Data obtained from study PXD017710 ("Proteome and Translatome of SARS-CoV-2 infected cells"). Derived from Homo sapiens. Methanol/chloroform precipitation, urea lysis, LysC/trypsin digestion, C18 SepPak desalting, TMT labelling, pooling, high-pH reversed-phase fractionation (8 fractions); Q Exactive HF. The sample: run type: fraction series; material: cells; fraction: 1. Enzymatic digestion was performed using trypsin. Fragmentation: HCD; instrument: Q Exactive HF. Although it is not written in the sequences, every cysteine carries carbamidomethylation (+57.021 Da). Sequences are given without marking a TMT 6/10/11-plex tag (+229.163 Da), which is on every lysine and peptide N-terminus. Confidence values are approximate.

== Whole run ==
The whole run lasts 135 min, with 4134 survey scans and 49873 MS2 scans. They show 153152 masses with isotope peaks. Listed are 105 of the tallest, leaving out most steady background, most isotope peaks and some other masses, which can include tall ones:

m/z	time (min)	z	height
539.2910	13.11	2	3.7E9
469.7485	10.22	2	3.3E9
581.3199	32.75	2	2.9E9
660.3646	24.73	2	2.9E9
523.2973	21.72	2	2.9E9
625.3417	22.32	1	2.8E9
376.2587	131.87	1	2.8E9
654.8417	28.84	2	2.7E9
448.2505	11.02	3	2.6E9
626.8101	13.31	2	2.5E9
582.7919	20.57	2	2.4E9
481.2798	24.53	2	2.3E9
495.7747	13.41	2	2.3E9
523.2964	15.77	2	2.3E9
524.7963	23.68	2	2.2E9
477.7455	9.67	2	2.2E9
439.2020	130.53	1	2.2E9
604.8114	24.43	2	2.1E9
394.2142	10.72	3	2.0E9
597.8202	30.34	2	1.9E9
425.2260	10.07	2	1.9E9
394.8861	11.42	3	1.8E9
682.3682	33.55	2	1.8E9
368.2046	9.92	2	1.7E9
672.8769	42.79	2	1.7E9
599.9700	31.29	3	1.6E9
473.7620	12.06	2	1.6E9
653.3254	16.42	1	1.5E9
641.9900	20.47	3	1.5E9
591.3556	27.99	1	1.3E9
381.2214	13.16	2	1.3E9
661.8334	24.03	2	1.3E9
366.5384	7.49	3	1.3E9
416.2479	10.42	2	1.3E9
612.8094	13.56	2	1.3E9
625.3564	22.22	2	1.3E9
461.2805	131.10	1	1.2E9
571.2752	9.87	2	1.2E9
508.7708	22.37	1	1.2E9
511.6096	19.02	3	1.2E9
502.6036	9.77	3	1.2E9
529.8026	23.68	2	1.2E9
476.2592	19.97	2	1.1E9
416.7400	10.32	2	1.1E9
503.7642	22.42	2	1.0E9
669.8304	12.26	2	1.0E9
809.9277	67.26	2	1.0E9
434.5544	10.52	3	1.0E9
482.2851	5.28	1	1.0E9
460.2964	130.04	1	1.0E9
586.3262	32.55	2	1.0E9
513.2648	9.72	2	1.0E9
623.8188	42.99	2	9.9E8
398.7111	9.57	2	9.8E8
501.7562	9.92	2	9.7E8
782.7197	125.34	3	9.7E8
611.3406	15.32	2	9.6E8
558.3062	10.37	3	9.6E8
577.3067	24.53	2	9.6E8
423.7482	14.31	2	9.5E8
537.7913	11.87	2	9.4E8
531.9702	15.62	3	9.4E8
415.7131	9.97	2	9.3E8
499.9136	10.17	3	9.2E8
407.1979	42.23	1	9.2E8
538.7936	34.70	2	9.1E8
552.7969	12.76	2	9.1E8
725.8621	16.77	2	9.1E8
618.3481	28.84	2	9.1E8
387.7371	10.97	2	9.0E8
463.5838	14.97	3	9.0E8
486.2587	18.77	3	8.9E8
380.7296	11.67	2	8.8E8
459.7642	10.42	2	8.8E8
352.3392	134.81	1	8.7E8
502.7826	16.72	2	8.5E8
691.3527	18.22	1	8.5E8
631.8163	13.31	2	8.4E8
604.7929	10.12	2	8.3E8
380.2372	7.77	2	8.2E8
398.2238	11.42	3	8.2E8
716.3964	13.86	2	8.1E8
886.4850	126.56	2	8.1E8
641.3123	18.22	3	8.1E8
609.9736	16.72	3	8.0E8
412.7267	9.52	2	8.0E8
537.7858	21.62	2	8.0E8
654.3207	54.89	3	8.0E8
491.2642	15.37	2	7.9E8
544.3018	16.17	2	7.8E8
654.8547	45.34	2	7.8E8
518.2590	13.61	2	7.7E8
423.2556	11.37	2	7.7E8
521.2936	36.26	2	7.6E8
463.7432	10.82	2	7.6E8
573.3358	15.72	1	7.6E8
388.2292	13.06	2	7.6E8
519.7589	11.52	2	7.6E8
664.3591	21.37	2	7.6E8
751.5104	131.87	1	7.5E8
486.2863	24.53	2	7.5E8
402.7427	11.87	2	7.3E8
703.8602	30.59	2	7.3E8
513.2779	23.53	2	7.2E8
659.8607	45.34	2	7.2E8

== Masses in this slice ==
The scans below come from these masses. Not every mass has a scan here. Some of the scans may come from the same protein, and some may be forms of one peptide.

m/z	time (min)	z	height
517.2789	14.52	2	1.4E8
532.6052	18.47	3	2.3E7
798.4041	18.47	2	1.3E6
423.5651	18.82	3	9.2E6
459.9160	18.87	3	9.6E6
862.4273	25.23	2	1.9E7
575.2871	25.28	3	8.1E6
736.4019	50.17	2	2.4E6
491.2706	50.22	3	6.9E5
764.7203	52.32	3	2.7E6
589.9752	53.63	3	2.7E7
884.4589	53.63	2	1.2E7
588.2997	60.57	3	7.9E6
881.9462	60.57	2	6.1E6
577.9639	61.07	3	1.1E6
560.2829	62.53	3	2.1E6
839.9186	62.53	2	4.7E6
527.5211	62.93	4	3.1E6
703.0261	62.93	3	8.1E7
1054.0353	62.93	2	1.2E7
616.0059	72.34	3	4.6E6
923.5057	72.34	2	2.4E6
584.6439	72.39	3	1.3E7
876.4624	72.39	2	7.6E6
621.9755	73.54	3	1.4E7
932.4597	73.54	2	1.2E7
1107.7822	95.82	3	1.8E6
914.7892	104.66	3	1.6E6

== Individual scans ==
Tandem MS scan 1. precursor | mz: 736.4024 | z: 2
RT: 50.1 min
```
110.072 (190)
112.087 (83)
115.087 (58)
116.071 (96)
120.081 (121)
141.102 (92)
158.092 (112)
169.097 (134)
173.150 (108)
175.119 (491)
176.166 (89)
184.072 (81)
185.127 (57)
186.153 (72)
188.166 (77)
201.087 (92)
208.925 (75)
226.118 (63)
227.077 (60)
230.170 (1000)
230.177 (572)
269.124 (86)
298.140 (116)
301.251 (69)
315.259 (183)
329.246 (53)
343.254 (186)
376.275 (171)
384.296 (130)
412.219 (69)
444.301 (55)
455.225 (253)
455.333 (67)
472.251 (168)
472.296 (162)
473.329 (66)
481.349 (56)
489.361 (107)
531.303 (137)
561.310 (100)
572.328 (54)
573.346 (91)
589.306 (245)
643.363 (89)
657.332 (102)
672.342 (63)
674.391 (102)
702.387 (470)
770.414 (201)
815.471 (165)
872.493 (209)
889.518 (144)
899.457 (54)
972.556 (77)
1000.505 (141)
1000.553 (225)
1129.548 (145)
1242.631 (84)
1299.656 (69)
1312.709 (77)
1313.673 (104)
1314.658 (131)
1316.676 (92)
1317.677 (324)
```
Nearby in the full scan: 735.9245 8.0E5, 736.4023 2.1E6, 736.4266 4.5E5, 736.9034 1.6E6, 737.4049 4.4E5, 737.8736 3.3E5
Fragment assignments: Imm-R-17 at 112.087 | y(1)-17 at 158.092 | y(1) at 175.119 | tag ion at 230.170 | int PAE at 298.140 | a(1) at 315.259 | b(1) at 343.254 | a(2) at 444.301 | y(4)-17 at 455.225 | y(4) at 472.251 | b(2) at 472.296 | b(3) at 573.346 | y(6) at 657.332 | a(4) at 674.391 | b(4) at 702.387 | y(7) at 770.414 | b(5) at 815.471 | b(6) at 872.493 | y(8) at 899.457 | a(7) at 972.556 | y(9) at 1000.505 | b(7) at 1000.553 | y(10) at 1129.548
Call: LETELGQPAER
ID confidence: firm
From: Myotubularin-related protein 5 (SBF1, O95248)

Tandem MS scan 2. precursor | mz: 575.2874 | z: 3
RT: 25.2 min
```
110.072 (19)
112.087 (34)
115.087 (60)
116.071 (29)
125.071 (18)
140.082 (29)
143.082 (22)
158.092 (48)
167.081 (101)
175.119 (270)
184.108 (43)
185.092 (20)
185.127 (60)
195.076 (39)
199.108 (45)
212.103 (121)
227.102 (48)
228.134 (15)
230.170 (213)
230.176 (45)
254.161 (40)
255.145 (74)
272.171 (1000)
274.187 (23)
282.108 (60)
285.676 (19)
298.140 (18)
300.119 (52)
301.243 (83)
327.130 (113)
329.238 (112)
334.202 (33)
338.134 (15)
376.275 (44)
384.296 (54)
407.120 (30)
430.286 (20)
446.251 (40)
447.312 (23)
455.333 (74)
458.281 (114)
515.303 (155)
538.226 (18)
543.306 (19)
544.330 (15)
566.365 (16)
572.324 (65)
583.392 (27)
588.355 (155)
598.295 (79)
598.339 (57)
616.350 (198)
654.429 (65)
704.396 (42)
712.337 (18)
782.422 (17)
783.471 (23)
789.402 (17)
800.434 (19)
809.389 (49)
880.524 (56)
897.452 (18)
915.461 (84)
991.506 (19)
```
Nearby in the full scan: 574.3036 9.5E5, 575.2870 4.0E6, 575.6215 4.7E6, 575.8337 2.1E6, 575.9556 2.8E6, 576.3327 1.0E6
Fragment assignments: Imm-R-17 at 112.087 | y(1)-17 at 158.092 | int PS-18 at 167.081 | y(1) at 175.119 | int PN-28 at 184.108 | int PS at 185.092 | int TP at 199.108 | int PN at 212.103 | tag ion at 230.170 | y(2)-18 at 254.161 | y(2)-17 at 255.145 | y(2) at 272.171 | int PSD-18 at 282.108 | int PSD at 300.119 | a(1) at 301.243 | int DPN at 327.130 | b(1) at 329.238 | a(2) at 430.286 | b(2) at 458.281 | b(3) at 515.303 | int PNPND at 538.226 | a(4) at 588.355 | y(5) at 598.295 | b(4)-18 at 598.339 | b(4) at 616.350 | y(6) at 712.337 | b(6)-18 at 782.422 | b(6) at 800.434 | y(7) at 809.389 | b(7)-18 at 897.452 | b(7) at 915.461
Call: VEGTPSDPNPNDPR
ID confidence: firm
From: Mannose-1-phosphate guanylyltransferase regulatory subunit alpha (GMPPA, Q96IJ6)

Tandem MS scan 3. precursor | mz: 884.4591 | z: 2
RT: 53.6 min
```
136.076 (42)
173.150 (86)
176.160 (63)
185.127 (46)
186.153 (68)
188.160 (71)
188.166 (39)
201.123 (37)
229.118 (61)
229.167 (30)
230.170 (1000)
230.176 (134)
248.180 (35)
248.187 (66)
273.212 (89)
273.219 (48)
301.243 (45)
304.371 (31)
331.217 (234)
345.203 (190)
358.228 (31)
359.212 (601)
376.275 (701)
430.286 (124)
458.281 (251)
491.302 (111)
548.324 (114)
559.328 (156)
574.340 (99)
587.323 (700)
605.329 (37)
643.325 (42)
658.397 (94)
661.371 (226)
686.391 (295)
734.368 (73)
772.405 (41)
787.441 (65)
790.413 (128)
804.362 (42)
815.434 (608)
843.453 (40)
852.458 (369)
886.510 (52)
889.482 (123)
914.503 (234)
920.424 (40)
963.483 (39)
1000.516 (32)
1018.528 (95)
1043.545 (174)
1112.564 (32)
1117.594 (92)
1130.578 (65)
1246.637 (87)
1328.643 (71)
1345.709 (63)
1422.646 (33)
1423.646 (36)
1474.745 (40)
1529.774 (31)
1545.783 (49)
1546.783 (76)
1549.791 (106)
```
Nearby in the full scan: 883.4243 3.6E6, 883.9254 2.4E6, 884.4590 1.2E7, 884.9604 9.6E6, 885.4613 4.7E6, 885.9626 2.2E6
Fragment assignments: int VE-28 at 201.123 | int VE at 229.118 | tag ion at 230.170 | a(1) at 331.217 | b(1) at 359.212 | y(1) at 376.275 | a(2) at 430.286 | b(2) at 458.281 | y(2) at 491.302 | a(3) at 559.328 | y(3)-64 at 574.340 | b(3) at 587.323 | a(4) at 658.397 | y(4)-64 at 661.371 | b(4) at 686.391 | a(5) at 787.441 | y(5)-64 at 790.413 | b(5) at 815.434 | precursor-64^2 at 852.458 | a(6) at 886.510 | y(6)-64 at 889.482 | b(6) at 914.503 | y(7)-64 at 1018.528 | b(7) at 1043.545 | b(8)-18 at 1112.564 | y(8)-64 at 1117.594 | b(8) at 1130.578 | y(9)-64 at 1246.637 | b(10)-64 at 1328.643 | y(10)-64 at 1345.709
Call: EVEVEVESM[Oxidation]DK
ID confidence: firm
From: Staphylococcal nuclease domain-containing protein 1 (SND1, Q7KZF4)

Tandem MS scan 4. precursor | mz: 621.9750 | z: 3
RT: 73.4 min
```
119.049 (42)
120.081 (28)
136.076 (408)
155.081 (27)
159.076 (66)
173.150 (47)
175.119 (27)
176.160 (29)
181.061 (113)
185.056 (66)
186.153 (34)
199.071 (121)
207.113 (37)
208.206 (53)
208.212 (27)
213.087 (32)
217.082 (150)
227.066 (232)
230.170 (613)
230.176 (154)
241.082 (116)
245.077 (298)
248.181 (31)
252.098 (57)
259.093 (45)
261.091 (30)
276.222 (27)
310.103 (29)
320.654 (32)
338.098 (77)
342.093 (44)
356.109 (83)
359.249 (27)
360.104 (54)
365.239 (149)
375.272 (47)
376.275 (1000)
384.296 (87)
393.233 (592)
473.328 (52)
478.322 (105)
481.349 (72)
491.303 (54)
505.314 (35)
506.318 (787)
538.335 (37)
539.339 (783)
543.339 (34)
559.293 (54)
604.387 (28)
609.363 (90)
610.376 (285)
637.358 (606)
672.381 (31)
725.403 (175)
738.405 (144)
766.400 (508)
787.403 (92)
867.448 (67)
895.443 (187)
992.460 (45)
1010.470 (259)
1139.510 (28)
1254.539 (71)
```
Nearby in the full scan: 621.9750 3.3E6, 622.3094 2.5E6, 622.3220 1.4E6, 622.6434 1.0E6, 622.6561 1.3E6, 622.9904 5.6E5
Fragment assignments: Imm-Y at 136.076 | int ED-28 at 217.082 | int ED-18 at 227.066 | tag ion at 230.170 | int EE-18 at 241.082 | int ED at 245.077 | int EE at 259.093 | int ME at 261.091 | int DED-18 at 342.093 | y(1)-17 at 359.249 | int DED at 360.104 | a(1) at 365.239 | y(1) at 376.275 | b(1) at 393.233 | a(2) at 478.322 | b(2) at 506.318 | y(2) at 539.339 | a(3) at 609.363 | y(3) at 610.376 | b(3) at 637.358 | y(4) at 725.403 | a(4) at 738.405 | b(4) at 766.400 | a(5) at 867.448 | b(5) at 895.443 | b(6)-18 at 992.460 | b(6) at 1010.470 | b(7) at 1139.510 | b(8) at 1254.539
Call: YLMEEDEDAYK
ID confidence: firm
From: Large ribosomal subunit protein uL18 (RPL5, P46777)
Probably mixed in: EAELDVNEELDK/3 at m/z 621.33, with y(2) at 491.303 | b(3) at 559.293 | y(3) at 604.387 | b(4) at 672.381 | b(5) at 787.403

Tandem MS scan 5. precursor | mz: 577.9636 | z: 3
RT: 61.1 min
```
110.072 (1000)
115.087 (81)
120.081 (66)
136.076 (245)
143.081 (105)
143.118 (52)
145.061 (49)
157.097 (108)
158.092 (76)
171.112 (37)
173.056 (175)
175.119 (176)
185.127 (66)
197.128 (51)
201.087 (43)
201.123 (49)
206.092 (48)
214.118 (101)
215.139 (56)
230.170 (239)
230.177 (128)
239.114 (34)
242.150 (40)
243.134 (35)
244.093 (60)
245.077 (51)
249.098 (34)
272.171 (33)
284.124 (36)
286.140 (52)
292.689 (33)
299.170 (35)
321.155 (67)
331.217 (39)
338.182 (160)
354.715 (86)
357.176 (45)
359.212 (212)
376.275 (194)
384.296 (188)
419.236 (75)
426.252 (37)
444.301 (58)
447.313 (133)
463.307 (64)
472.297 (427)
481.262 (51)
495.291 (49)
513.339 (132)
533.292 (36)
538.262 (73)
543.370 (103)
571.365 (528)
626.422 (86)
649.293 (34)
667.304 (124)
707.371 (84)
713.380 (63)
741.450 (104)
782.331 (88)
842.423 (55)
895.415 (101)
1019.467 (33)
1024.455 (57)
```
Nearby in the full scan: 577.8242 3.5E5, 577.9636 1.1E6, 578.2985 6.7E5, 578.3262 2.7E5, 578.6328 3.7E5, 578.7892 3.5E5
Fragment assignments: Imm-H at 110.072 | Imm-Y at 136.076 | y(1)-17 at 158.092 | y(1) at 175.119 | int EA at 201.087 | int EL-28 at 215.139 | tag ion at 230.170 | int EL at 243.134 | int DE at 245.077 | y(2)-17 at 321.155 | a(1) at 331.217 | y(2) at 338.182 | b(4)^2 at 354.715 | b(1) at 359.212 | b(5)^2 at 419.236 | a(2) at 444.301 | b(2) at 472.297 | b(7)^2 at 533.292 | y(4) at 538.262 | a(3) at 543.370 | b(3) at 571.365 | y(5)-18 at 649.293 | y(5) at 667.304 | y(6) at 782.331 | y(7) at 895.415 | y(8) at 1024.455
Call: Q[Deamidated]LVHELDEAEYR
ID confidence: firm
From: Proteasome activator complex subunit 1 (PSME1, Q06323)

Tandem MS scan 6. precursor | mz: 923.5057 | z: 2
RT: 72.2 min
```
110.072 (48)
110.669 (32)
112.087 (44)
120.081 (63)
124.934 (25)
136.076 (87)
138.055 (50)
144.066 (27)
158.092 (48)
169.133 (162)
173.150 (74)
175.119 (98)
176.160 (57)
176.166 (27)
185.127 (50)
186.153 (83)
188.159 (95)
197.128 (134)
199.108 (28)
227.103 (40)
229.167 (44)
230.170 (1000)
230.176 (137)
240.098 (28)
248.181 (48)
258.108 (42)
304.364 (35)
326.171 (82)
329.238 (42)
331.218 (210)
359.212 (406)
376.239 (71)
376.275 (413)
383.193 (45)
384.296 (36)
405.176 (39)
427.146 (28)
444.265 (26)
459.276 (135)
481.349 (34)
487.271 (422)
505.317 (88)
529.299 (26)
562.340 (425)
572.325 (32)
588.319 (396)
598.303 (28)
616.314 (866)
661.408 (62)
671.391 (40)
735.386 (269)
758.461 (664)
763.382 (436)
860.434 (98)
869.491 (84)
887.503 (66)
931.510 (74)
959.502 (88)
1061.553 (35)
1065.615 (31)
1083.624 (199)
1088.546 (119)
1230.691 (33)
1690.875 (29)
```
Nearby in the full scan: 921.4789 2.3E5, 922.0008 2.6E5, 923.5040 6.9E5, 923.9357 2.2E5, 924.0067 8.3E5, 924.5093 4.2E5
Fragment assignments: Imm-F at 120.081 | int PV-28 at 169.133 | int PV at 197.128 | int EP-28 at 199.108 | int EP at 227.103 | tag ion at 230.170 | int QE-18 at 240.098 | int QE at 258.108 | int PVE at 326.171 | a(1) at 331.218 | b(1) at 359.212 | y(1) at 376.275 | int EPVG at 383.193 | int QEF at 405.176 | a(2) at 459.276 | b(2) at 487.271 | y(2) at 505.317 | y(3) at 562.340 | a(3) at 588.319 | b(3)-18 at 598.303 | b(3) at 616.314 | y(4) at 661.408 | a(4) at 735.386 | y(5) at 758.461 | b(4) at 763.382 | b(5) at 860.434 | y(6)-18 at 869.491 | y(6) at 887.503 | a(6) at 931.510 | b(6) at 959.502 | y(8)-18 at 1065.615 | y(8) at 1083.624 | b(7) at 1088.546 | y(9) at 1230.691
Call: EQEFPVEPVGEK
ID confidence: firm
From: Rho-associated protein kinase 2 (ROCK2, O75116)

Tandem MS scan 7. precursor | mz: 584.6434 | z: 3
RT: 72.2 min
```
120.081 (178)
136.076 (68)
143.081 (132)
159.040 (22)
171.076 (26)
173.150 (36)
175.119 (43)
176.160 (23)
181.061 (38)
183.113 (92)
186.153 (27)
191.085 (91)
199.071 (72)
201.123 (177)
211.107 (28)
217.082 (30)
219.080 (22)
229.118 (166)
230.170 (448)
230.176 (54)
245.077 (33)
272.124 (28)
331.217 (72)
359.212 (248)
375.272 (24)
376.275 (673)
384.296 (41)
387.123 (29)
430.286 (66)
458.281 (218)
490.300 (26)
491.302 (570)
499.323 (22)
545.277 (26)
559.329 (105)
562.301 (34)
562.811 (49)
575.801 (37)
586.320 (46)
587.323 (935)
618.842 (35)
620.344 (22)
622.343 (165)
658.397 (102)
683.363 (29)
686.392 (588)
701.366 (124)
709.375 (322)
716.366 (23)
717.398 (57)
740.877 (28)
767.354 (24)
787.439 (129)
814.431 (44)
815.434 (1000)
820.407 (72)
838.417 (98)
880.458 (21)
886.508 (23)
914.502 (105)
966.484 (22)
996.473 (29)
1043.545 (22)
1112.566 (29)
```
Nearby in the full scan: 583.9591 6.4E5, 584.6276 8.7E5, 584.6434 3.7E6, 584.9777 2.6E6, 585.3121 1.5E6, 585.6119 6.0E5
Against scan 3, this peptide measures about 16.00 Da lighter. The peaks in common include that scan's b(2), b(3), b(4), b(5), b(6), b(7), y(1) and y(2).
Fragment assignments: int SM-28 at 191.085 | int ES-18 at 199.071 | int VE-28 at 201.123 | int VE-18 at 211.107 | int ES at 217.082 | int SM at 219.080 | int VE at 229.118 | tag ion at 230.170 | a(1) at 331.217 | b(1) at 359.212 | y(1) at 376.275 | a(2) at 430.286 | b(2) at 458.281 | y(2) at 491.302 | a(3) at 559.329 | b(3) at 587.323 | y(3) at 622.343 | a(4) at 658.397 | b(4) at 686.392 | y(4) at 709.375 | a(5) at 787.439 | b(5) at 815.434 | y(5)-18 at 820.407 | y(5) at 838.417 | a(6) at 886.508 | b(6) at 914.502 | b(7) at 1043.545 | b(8)-18 at 1112.566
Call: EVEVEVESMDK
ID confidence: firm
From: Staphylococcal nuclease domain-containing protein 1 (SND1, Q7KZF4)

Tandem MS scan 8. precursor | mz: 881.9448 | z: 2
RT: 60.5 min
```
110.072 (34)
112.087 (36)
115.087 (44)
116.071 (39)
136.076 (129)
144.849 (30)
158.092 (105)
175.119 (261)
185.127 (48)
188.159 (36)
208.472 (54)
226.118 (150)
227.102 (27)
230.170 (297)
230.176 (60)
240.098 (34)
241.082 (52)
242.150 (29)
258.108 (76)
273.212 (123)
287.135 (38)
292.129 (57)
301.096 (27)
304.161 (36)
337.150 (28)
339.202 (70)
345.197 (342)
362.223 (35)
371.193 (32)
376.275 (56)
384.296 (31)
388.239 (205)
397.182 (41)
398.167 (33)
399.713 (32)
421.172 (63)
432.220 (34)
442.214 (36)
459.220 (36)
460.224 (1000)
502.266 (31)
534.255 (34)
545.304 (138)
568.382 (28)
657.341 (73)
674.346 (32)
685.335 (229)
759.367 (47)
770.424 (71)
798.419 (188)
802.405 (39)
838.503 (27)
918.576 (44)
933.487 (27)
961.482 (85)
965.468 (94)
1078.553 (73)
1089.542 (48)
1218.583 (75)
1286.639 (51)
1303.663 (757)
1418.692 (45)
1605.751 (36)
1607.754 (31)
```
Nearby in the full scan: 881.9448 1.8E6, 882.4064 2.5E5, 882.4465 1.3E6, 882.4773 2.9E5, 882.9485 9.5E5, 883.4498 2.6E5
Fragment assignments: Imm-R-17 at 112.087 | Imm-Y at 136.076 | y(1)-17 at 158.092 | y(1) at 175.119 | int PQ at 226.118 | tag ion at 230.170 | int QE-18 at 240.098 | int QL at 242.150 | int QE at 258.108 | y(2)-17 at 287.135 | int YQ at 292.129 | y(2) at 304.161 | int PQL at 339.202 | b(1) at 345.197 | int QEI at 371.193 | int YQE at 421.172 | y(3) at 432.220 | b(2)-18 at 442.214 | b(2) at 460.224 | int PQLY at 502.266 | int LYQE at 534.255 | y(4) at 545.304 | a(4) at 657.341 | y(5) at 674.346 | b(4) at 685.335 | int PQLYQE at 759.367 | a(5) at 770.424 | b(5) at 798.419 | y(6) at 802.405 | a(6) at 933.487 | b(6) at 961.482 | y(7) at 965.468 | y(8) at 1078.553 | b(7) at 1089.542 | b(8) at 1218.583 | y(10)-17 at 1286.639 | y(10) at 1303.663 | y(11) at 1418.692
Call: DDPQLYQEIQER
ID confidence: firm
From: Rho guanine nucleotide exchange factor 16 (ARHGEF16, Q5VV41)

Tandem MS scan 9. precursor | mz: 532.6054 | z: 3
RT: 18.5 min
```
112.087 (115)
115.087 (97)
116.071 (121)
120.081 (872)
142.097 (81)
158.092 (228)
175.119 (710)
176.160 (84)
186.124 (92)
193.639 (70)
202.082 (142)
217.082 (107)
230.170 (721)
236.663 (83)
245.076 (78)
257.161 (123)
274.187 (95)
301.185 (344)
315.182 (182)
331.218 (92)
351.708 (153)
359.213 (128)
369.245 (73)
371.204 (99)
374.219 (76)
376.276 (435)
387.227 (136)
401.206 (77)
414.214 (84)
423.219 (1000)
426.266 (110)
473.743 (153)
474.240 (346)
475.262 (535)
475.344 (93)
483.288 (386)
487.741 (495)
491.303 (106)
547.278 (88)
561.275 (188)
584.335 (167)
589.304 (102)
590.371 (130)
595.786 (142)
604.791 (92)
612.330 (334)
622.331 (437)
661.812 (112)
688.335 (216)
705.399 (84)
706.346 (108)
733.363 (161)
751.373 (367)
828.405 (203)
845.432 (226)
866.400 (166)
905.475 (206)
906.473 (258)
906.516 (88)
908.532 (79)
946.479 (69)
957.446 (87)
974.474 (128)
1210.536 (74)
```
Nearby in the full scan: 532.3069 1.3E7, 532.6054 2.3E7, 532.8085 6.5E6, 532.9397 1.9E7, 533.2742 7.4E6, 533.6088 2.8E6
Fragment assignments: Imm-R-17 at 112.087 | Imm-F at 120.081 | y(1)-17 at 158.092 | y(1) at 175.119 | b(1)^2 at 193.639 | int SN at 202.082 | int TD at 217.082 | tag ion at 230.170 | int DE at 245.076 | y(2)-17 at 257.161 | y(2) at 274.187 | b(4)^2 at 315.182 | y(3)-17 at 371.204 | b(6)-18^2 at 414.214 | b(6)^2 at 423.219 | b(2)-17 at 426.266 | y(4) at 475.262 | b(3)-17 at 483.288 | b(7)^2 at 487.741 | b(8)^2 at 561.275 | b(9)-18^2 at 595.786 | b(9)^2 at 604.791 | b(4)-17 at 612.330 | y(5) at 622.331 | b(10)^2 at 661.812 | y(6)-18 at 733.363 | y(6) at 751.373 | b(6)-17 at 828.405 | b(6) at 845.432 | y(7) at 866.400 | a(7) at 946.479 | b(7)-17 at 957.446 | b(7) at 974.474 | y(11) at 1210.536
Call: RGGETDEFSNVR
ID confidence: firm
From: Acyl-CoA-binding domain-containing protein 5 (ACBD5, Q5T8D3)

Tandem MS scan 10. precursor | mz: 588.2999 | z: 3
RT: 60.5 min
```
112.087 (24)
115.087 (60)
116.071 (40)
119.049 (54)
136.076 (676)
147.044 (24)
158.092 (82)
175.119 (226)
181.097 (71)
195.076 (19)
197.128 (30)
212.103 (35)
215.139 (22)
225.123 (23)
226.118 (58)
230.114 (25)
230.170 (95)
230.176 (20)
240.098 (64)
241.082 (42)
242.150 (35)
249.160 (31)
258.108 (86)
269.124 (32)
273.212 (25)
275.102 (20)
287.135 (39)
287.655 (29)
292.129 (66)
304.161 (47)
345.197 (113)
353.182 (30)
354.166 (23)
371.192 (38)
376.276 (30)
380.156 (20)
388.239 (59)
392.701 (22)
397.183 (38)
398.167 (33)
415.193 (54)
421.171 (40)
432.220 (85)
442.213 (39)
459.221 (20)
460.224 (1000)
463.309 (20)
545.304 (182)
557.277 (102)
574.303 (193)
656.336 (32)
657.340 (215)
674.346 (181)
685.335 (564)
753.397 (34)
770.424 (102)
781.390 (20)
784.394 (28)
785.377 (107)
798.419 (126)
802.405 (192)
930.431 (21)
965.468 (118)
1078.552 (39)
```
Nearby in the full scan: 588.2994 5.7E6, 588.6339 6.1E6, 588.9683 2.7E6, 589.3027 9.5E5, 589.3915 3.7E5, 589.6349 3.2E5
Same neutral mass as scan 8, in a different charge state and at about the same time. Recurring here: scan 8's y(1), y(2), y(3), y(4), y(5), y(6), y(7) and y(8).
Fragment assignments: Imm-R-17 at 112.087 | Imm-Y at 136.076 | y(1)-17 at 158.092 | y(1) at 175.119 | int PQ at 226.118 | int QE-28 at 230.114 | tag ion at 230.170 | int QE-18 at 240.098 | int QL at 242.150 | int QE at 258.108 | y(2)-17 at 287.135 | int YQ at 292.129 | y(2) at 304.161 | b(1) at 345.197 | int QEI-18 at 353.182 | int QEI at 371.192 | y(6)-18^2 at 392.701 | y(3)-17 at 415.193 | int YQE at 421.171 | y(3) at 432.220 | b(2)-18 at 442.213 | b(2) at 460.224 | y(4) at 545.304 | b(3) at 557.277 | y(5)-18 at 656.336 | a(4) at 657.340 | y(5) at 674.346 | b(4) at 685.335 | a(5) at 770.424 | b(5)-17 at 781.390 | y(6)-18 at 784.394 | y(6)-17 at 785.377 | b(5) at 798.419 | y(6) at 802.405 | y(7) at 965.468 | y(8) at 1078.552
Call: DDPQLYQEIQER
ID confidence: firm
From: Rho guanine nucleotide exchange factor 16 (ARHGEF16, Q5VV41)

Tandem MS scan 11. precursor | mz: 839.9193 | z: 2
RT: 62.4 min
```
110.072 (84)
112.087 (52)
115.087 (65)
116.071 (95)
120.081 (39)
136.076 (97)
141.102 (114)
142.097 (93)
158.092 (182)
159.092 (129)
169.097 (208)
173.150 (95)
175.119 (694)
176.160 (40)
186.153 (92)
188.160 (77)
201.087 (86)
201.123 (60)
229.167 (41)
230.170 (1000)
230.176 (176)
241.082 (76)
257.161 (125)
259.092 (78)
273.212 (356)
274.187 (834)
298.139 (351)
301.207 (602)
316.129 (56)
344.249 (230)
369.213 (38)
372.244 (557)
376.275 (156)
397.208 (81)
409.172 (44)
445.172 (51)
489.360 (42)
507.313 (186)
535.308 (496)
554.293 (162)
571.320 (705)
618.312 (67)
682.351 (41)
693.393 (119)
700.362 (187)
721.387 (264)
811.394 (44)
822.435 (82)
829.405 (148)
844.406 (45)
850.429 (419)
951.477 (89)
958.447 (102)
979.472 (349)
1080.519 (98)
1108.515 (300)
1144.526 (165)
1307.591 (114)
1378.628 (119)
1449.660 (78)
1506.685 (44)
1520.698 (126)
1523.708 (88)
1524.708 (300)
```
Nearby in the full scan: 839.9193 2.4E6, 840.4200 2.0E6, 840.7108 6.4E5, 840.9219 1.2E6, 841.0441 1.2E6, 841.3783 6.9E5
Fragment assignments: Imm-R-17 at 112.087 | Imm-Y at 136.076 | int PA-28 at 141.102 | y(1)-17 at 158.092 | Imm-W at 159.092 | int PA at 169.097 | y(1) at 175.119 | int AE at 201.087 | tag ion at 230.170 | int EE-18 at 241.082 | y(2)-17 at 257.161 | int EE at 259.092 | a(1) at 273.212 | y(2) at 274.187 | int EPA at 298.139 | b(1) at 301.207 | int WE at 316.129 | a(2) at 344.249 | b(2) at 372.244 | int PAEV at 397.208 | int WEE at 445.172 | a(3) at 507.313 | b(3) at 535.308 | y(5)-17 at 554.293 | y(5) at 571.320 | y(6)-18 at 682.351 | a(4) at 693.393 | y(6) at 700.362 | b(4) at 721.387 | y(7)-18 at 811.394 | a(5) at 822.435 | y(7) at 829.405 | b(5) at 850.429 | a(6) at 951.477 | y(8) at 958.447 | b(6) at 979.472 | a(7) at 1080.519 | b(7) at 1108.515 | y(9) at 1144.526 | y(10) at 1307.591 | y(11) at 1378.628
Call: AAYWEEEPAEVR
ID confidence: firm
From: SEC23-interacting protein (SEC23IP, Q9Y6Y8)

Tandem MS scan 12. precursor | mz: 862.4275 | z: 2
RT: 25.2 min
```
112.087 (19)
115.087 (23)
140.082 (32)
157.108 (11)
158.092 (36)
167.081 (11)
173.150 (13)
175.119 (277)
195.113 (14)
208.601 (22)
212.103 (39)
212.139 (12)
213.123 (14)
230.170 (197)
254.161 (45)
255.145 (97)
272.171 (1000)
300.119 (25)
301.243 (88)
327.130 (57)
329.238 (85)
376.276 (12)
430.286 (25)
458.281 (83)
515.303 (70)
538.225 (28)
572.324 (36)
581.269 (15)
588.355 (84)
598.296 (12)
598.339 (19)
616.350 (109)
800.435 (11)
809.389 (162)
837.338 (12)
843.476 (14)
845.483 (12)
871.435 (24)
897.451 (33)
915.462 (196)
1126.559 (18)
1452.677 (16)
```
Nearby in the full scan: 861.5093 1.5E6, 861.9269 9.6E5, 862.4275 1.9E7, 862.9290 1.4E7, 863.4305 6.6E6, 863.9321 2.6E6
Same neutral mass as scan 2, at another charge and at about the same time. Shared peaks include scan 2's b(3), b(4), b(6), b(7), y(1), y(2), y(5) and y(7).
Fragment assignments: Imm-R-17 at 112.087 | y(1)-18 at 157.108 | y(1)-17 at 158.092 | y(1) at 175.119 | int PN at 212.103 | tag ion at 230.170 | y(2)-18 at 254.161 | y(2)-17 at 255.145 | y(2) at 272.171 | int PSD at 300.119 | a(1) at 301.243 | int DPN at 327.130 | b(1) at 329.238 | a(2) at 430.286 | b(2) at 458.281 | b(3) at 515.303 | int PNPND at 538.225 | y(5)-17 at 581.269 | a(4) at 588.355 | y(5) at 598.296 | b(4)-18 at 598.339 | b(4) at 616.350 | b(6) at 800.435 | y(7) at 809.389 | b(7)-18 at 897.451 | b(7) at 915.462 | b(9) at 1126.559 | b(12) at 1452.677
Call: VEGTPSDPNPNDPR
ID confidence: firm
From: Mannose-1-phosphate guanylyltransferase regulatory subunit alpha (GMPPA, Q96IJ6)

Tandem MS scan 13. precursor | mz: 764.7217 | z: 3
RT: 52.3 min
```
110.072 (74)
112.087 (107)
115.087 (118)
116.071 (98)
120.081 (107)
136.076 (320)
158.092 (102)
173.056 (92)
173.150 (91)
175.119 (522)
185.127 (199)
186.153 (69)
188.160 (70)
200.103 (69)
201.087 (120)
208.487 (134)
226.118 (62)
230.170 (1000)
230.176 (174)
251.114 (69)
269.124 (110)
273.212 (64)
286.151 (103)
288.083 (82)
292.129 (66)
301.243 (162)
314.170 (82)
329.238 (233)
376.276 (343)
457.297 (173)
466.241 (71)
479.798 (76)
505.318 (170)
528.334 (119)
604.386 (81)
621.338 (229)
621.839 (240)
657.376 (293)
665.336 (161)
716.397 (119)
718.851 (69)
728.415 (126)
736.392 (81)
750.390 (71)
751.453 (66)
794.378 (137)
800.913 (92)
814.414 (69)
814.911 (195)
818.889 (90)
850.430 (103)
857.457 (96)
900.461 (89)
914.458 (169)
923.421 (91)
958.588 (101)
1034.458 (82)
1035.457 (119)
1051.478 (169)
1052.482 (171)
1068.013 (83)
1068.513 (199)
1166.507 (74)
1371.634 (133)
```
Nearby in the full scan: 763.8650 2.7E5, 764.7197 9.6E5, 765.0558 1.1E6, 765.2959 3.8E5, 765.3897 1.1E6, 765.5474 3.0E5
Fragment assignments: Imm-R-17 at 112.087 | Imm-Y at 136.076 | y(1)-17 at 158.092 | y(1) at 175.119 | tag ion at 230.170 | y(2)-17 at 286.151 | a(1) at 301.243 | b(1) at 329.238 | b(2) at 457.297 | y(3) at 466.241 | b(3) at 528.334 | b(9)^2 at 621.338 | b(9)^2 iso1 at 621.839 | b(4) at 657.376 | y(5) at 665.336 | b(5) at 728.415 | y(6) at 794.378 | b(12)^2 at 814.414 | b(6) at 857.457 | y(7) at 923.421 | y(8)-17 at 1034.458 | y(8) at 1051.478 | y(8) iso1 at 1052.482 | y(9) at 1166.507
Call: VQAEAERLDQEEAQYQR
ID confidence: firm
From: Beclin-1 (BECN1, Q14457)

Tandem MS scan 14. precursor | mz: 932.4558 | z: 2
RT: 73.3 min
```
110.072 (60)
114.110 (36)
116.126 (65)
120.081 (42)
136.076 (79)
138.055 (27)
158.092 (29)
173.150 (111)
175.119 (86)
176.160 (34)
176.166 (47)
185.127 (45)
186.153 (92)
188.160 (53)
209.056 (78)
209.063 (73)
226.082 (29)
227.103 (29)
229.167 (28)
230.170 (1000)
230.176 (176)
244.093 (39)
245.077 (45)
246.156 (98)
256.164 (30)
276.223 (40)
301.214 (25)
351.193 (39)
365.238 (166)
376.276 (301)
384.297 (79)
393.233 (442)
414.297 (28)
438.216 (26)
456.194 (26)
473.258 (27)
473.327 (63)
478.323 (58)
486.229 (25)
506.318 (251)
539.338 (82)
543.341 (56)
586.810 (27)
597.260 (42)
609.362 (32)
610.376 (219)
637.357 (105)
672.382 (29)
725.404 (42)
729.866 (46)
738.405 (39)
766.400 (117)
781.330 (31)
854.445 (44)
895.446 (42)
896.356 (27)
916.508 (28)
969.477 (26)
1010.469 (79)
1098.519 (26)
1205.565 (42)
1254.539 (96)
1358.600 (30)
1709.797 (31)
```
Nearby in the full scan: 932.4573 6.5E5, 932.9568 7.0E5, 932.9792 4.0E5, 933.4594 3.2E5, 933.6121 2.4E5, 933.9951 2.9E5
Same neutral mass as scan 4, at another charge and at about the same time. Recurring here: that scan's b(4), b(5), b(6), b(8), y(1), y(2), y(3) and y(4).
Fragment assignments: Imm-Y at 136.076 | tag ion at 230.170 | int ED at 245.077 | a(1) at 365.238 | y(1) at 376.276 | b(1) at 393.233 | a(2) at 478.323 | b(2) at 506.318 | y(2) at 539.338 | a(3) at 609.362 | y(3) at 610.376 | b(3) at 637.357 | y(4) at 725.404 | a(4) at 738.405 | b(4) at 766.400 | y(5) at 854.445 | b(5) at 895.446 | y(6) at 969.477 | b(6) at 1010.469 | y(7) at 1098.519 | b(8) at 1254.539 | y(9) at 1358.600
Call: YLMEEDEDAYK
ID confidence: firm
From: Large ribosomal subunit protein uL18 (RPL5, P46777)

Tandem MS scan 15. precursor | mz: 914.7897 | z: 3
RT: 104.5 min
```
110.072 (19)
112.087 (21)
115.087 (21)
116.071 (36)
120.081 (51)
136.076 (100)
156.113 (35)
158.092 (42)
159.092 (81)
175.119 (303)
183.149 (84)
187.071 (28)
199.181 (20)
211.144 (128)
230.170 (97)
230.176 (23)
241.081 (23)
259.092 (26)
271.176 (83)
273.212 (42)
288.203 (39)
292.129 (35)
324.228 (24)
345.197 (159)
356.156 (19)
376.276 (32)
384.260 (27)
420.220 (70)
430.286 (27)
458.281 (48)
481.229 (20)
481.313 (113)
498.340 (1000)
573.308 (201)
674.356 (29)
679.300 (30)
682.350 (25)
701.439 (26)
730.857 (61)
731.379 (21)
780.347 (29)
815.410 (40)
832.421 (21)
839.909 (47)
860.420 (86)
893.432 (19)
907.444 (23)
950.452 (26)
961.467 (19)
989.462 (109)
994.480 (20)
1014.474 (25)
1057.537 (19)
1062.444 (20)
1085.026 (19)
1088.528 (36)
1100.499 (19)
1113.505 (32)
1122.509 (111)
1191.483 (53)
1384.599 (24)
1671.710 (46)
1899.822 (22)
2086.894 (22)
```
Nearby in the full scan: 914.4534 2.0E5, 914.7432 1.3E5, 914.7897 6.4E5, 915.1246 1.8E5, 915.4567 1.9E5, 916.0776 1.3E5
Fragment assignments: Imm-R-17 at 112.087 | Imm-F at 120.081 | Imm-Y at 136.076 | y(1)-17 at 158.092 | y(1) at 175.119 | int PL-28 at 183.149 | int GE at 187.071 | int PL at 211.144 | tag ion at 230.170 | int EE-18 at 241.081 | int EE at 259.092 | y(2)-17 at 271.176 | y(2) at 288.203 | int AYG at 292.129 | int PLI at 324.228 | b(1) at 345.197 | y(3)-17 at 384.260 | a(2) at 430.286 | b(2) at 458.281 | y(4)-17 at 481.313 | y(4) at 498.340 | b(3) at 573.308 | b(4) at 674.356 | b(11)^2 at 730.857 | b(5) at 731.379 | a(6) at 832.421 | b(13)^2 at 839.909 | b(6) at 860.420 | a(7) at 961.467 | b(7) at 989.462 | b(16)^2 at 1014.474 | y(19)^2 at 1085.026 | b(8) at 1088.528 | b(18)-18^2 at 1113.505 | b(18)^2 at 1122.509
Call: DLDTGEEVTRDFAYGETDPLIR via the M+1 peak
ID confidence: firm
From: Tubulin--tyrosine ligase-like protein 12 (TTLL12, Q14166)

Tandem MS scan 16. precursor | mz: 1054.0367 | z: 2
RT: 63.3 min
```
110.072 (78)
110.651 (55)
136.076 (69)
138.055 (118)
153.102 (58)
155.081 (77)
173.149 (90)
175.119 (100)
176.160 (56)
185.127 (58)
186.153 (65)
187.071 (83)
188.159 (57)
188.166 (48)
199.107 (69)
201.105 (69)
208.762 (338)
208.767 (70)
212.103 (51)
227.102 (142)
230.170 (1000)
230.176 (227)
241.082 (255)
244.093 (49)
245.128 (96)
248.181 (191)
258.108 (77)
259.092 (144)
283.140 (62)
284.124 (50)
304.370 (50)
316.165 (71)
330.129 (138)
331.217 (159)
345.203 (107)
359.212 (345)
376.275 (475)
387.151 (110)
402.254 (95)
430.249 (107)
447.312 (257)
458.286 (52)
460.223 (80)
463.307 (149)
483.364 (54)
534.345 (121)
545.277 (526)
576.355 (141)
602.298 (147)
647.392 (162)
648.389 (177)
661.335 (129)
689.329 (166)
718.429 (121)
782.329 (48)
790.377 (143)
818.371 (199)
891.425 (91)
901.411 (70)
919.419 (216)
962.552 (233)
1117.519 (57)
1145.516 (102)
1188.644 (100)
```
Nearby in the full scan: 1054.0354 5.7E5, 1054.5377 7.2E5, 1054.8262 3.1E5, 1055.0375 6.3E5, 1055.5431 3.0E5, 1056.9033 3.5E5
Fragment assignments: tag ion at 230.170 | int ADG at 244.093 | int PFA at 316.165 | a(1) at 331.217 | b(1) at 359.212 | y(1) at 376.275 | a(2) at 402.254 | b(2) at 430.249 | y(2) at 447.312 | b(3) at 545.277 | y(3) at 576.355 | b(4) at 602.298 | y(4) at 647.392 | a(5) at 661.335 | b(5) at 689.329 | y(5) at 718.429 | a(6) at 790.377 | b(6) at 818.371 | a(7) at 891.425 | b(7)-18 at 901.411 | b(7) at 919.419 | y(7) at 962.552 | a(9) at 1117.519 | b(9) at 1145.516 | y(9) at 1188.644
Call: EADGSETPEPFAAEAK
ID confidence: firm
From: Staphylococcal nuclease domain-containing protein 1 (SND1, Q7KZF4)

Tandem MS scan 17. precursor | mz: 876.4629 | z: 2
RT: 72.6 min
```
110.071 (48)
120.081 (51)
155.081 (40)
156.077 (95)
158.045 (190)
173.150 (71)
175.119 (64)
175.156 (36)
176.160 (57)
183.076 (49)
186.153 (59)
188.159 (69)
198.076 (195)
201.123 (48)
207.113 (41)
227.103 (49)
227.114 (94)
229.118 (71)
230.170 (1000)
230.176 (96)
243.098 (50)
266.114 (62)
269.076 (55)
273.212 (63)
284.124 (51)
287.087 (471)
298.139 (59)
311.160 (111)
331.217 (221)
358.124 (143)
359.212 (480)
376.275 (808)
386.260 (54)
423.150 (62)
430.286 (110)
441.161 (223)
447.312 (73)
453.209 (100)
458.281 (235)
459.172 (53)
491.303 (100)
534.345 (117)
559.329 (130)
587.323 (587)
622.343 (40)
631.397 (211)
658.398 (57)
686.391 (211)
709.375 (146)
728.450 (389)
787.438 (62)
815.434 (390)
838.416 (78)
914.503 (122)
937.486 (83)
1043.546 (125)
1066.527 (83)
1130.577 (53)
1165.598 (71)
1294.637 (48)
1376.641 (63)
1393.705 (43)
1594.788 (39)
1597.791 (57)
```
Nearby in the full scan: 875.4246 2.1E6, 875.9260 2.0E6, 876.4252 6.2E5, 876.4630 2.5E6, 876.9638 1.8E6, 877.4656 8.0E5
Same neutral mass as scan 7, in a different charge state and at about the same time. Recurring here: scan 7's b(5), b(6), b(7), y(1), y(2), y(3), y(4) and y(5).
Fragment assignments: int VE-28 at 201.123 | int VE at 229.118 | tag ion at 230.170 | a(1) at 331.217 | b(1) at 359.212 | y(1) at 376.275 | a(2) at 430.286 | b(2) at 458.281 | y(2) at 491.303 | a(3) at 559.329 | b(3) at 587.323 | y(3) at 622.343 | a(4) at 658.398 | b(4) at 686.391 | y(4) at 709.375 | a(5) at 787.438 | b(5) at 815.434 | y(5) at 838.416 | b(6) at 914.503 | y(6) at 937.486 | b(7) at 1043.546 | y(7) at 1066.527 | b(8) at 1130.577 | y(8) at 1165.598 | y(9) at 1294.637 | b(10) at 1376.641 | y(10) at 1393.705
Call: EVEVEVESMDK
ID confidence: firm
From: Staphylococcal nuclease domain-containing protein 1 (SND1, Q7KZF4)

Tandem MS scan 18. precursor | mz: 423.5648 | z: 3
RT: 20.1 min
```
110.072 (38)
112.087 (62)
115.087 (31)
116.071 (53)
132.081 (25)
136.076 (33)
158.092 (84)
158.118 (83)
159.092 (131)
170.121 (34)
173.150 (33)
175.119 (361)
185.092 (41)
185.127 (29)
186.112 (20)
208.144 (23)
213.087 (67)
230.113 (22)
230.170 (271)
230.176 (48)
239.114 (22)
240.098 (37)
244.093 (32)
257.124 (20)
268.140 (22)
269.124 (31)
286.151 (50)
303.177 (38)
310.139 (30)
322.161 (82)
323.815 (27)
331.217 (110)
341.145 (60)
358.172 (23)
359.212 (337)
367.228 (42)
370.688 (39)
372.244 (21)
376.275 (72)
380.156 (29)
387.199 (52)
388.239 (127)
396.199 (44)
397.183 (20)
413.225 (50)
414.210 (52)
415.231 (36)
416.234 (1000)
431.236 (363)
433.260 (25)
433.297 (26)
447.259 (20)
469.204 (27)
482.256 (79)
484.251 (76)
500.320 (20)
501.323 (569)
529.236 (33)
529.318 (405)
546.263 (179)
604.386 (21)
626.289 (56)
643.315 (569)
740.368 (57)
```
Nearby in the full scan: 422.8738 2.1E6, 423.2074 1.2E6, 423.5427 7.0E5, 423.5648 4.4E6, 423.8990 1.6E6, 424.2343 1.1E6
Fragment assignments: Imm-R-17 at 112.087 | y(1)-17 at 158.092 | y(1) at 175.119 | int PD-28 at 185.092 | int PD at 213.087 | tag ion at 230.170 | int DQ at 244.093 | int QQ at 257.124 | y(2)-17 at 286.151 | y(2) at 303.177 | int PPD at 310.139 | y(5)^2 at 322.161 | a(1) at 331.217 | int PDQ at 341.145 | b(1) at 359.212 | y(6)^2 at 370.688 | a(2) at 388.239 | y(3)-18 at 413.225 | y(3)-17 at 414.210 | b(2) at 416.234 | y(3) at 431.236 | int PDQQ at 469.204 | a(3) at 501.323 | y(4)-17 at 529.236 | b(3) at 529.318 | y(4) at 546.263 | y(5)-17 at 626.289 | y(5) at 643.315 | y(6) at 740.368
Call: EGIPPDQQR
ID confidence: firm
From: Ubiquitin-ribosomal protein eS31 fusion protein (RPS27A, P62979) (or a close relative)

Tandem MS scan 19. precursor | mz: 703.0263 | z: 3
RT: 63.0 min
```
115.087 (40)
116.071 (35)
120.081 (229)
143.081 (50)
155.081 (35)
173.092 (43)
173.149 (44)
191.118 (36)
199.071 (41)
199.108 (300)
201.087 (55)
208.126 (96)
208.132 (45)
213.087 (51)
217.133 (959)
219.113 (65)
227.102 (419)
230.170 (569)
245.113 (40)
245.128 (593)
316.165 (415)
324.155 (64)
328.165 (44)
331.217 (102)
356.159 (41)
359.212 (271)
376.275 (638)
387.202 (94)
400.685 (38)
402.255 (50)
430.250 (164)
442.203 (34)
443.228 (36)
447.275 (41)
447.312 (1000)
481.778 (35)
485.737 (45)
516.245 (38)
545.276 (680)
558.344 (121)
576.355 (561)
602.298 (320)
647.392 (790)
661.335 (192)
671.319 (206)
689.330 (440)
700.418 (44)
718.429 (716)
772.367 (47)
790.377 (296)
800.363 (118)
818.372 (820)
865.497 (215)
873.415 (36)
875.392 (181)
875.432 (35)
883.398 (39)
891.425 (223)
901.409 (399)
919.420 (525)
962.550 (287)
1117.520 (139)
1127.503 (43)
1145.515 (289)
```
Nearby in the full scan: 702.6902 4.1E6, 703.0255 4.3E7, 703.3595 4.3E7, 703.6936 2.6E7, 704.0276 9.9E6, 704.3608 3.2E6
Same neutral mass as scan 16, in a different charge state and at about the same time. The peaks in common include scan 16's b(7), b(9), y(1), y(2), y(3), y(4), y(5) and y(7).
Fragment assignments: int AA-28 at 115.087 | Imm-F at 120.081 | int AA at 143.081 | int AE-28 at 173.092 | int FA-28 at 191.118 | int TP at 199.108 | int AE at 201.087 | int PF-28 at 217.133 | int FA at 219.113 | int PE at 227.102 | tag ion at 230.170 | int PF at 245.128 | int PFA at 316.165 | int PEP at 324.155 | a(1) at 331.217 | b(1) at 359.212 | y(1) at 376.275 | int PFAA at 387.202 | a(2) at 402.255 | b(2) at 430.250 | y(2) at 447.312 | y(7)^2 at 481.778 | int PFAAE at 516.245 | b(3) at 545.276 | y(3)-18 at 558.344 | y(3) at 576.355 | b(4) at 602.298 | y(4) at 647.392 | a(5) at 661.335 | b(5)-18 at 671.319 | b(5) at 689.330 | y(5)-18 at 700.418 | y(5) at 718.429 | a(6) at 790.377 | b(6)-18 at 800.363 | b(6) at 818.372 | y(6) at 865.497 | a(7) at 891.425 | b(7)-18 at 901.409 | b(7) at 919.420 | y(7) at 962.550 | a(9) at 1117.520 | b(9)-18 at 1127.503 | b(9) at 1145.515
Call: EADGSETPEPFAAEAK
ID confidence: firm
From: Staphylococcal nuclease domain-containing protein 1 (SND1, Q7KZF4)

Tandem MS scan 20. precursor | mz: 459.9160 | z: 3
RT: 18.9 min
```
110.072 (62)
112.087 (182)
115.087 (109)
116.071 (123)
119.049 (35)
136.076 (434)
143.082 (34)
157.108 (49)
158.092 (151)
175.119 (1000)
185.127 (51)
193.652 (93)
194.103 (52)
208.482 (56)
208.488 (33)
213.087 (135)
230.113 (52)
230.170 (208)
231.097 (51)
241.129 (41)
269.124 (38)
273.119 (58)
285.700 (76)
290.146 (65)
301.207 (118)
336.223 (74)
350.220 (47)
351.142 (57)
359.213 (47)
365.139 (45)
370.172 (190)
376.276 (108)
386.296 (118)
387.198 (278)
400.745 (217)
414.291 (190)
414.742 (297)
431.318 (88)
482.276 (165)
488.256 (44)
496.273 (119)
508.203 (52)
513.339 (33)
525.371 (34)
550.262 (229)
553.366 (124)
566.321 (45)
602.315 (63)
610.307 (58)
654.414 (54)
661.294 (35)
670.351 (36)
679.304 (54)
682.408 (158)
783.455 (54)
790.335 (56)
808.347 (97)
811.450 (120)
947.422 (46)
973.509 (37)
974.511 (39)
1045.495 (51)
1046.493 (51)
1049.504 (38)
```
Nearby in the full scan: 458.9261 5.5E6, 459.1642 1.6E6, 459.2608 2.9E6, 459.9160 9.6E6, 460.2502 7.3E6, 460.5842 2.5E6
Fragment assignments: Imm-H at 110.072 | Imm-R-17 at 112.087 | y(1)-18 at 157.108 | y(1)-17 at 158.092 | y(1) at 175.119 | y(3)^2 at 194.103 | tag ion at 230.170 | y(2)-17 at 273.119 | b(3)^2 at 285.700 | y(2) at 290.146 | y(3)-17 at 370.172 | y(3) at 387.198 | b(6)^2 at 496.273 | b(3)-17 at 553.366 | b(8)^2 at 602.315 | y(6)-18 at 790.335 | y(6) at 808.347 | b(6)-17 at 974.511
Call: RALM[Oxidation]HHPDR
ID confidence: good
From: DnaJ homolog subfamily C member 7 (DNAJC7, Q99615)

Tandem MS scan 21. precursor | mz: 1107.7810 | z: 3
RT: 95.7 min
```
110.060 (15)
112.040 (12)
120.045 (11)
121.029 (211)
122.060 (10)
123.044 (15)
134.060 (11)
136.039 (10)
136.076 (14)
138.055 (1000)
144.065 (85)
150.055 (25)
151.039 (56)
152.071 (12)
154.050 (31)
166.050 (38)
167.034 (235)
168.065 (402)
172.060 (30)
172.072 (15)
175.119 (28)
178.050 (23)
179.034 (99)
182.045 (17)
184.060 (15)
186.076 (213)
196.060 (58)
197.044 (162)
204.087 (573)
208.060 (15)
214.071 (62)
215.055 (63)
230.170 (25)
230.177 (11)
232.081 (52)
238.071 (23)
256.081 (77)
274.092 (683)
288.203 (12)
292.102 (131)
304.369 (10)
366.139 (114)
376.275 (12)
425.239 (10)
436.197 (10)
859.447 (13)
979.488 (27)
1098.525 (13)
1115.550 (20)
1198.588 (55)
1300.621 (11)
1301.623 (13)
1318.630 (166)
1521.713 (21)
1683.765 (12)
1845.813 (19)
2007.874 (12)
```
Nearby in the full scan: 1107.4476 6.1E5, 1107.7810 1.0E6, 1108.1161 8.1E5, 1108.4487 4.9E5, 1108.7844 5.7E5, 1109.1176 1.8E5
Fragment assignments: no ion series assigned
Call: unassigned

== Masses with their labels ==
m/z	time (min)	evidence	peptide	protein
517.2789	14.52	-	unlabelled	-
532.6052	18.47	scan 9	RGGETDEFSNVR	ACBD5
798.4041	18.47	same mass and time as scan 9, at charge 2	RGGETDEFSNVR	ACBD5
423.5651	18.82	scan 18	EGIPPDQQR	RPS27A (or a close relative)
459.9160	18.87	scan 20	RALM[Oxidation]HHPDR	DNAJC7
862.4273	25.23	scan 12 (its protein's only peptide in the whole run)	VEGTPSDPNPNDPR	GMPPA (rests on one peptide)
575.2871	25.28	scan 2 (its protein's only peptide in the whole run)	VEGTPSDPNPNDPR	GMPPA (rests on one peptide)
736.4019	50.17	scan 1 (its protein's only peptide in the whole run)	LETELGQPAER	SBF1 (rests on one peptide)
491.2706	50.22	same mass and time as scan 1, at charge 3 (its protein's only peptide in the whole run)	LETELGQPAER	SBF1 (rests on one peptide)
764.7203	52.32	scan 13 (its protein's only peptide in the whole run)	VQAEAERLDQEEAQYQR	BECN1 (rests on one peptide)
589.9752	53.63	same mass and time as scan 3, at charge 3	EVEVEVESM[Oxidation]DK	SND1
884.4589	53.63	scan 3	EVEVEVESM[Oxidation]DK	SND1
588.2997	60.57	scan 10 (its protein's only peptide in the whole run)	DDPQLYQEIQER	ARHGEF16 (rests on one peptide)
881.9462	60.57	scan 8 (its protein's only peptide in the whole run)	DDPQLYQEIQER	ARHGEF16 (rests on one peptide)
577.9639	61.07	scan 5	Q[Deamidated]LVHELDEAEYR	PSME1
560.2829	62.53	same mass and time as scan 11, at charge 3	AAYWEEEPAEVR	SEC23IP
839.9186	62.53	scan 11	AAYWEEEPAEVR	SEC23IP
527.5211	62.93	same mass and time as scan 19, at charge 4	EADGSETPEPFAAEAK	SND1
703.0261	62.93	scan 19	EADGSETPEPFAAEAK	SND1
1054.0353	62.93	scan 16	EADGSETPEPFAAEAK	SND1
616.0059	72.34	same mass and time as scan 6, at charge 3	EQEFPVEPVGEK	ROCK2
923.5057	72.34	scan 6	EQEFPVEPVGEK	ROCK2
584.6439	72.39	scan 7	EVEVEVESMDK	SND1
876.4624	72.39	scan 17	EVEVEVESMDK	SND1
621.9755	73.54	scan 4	YLMEEDEDAYK	RPL5
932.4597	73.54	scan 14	YLMEEDEDAYK	RPL5
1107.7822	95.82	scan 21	unlabelled	-
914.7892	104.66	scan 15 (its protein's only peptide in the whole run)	DLDTGEEVTRDFAYGETDPLIR via the M+1 peak	TTLL12 (rests on one peptide)

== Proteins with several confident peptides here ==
- Scans 3, 7, 16, 17 and 19: 2 peptides of Staphylococcal nuclease domain-containing protein 1 (SND1, Q7KZF4). These scans cover residues 234-249 and 593-603 of its 910 residues.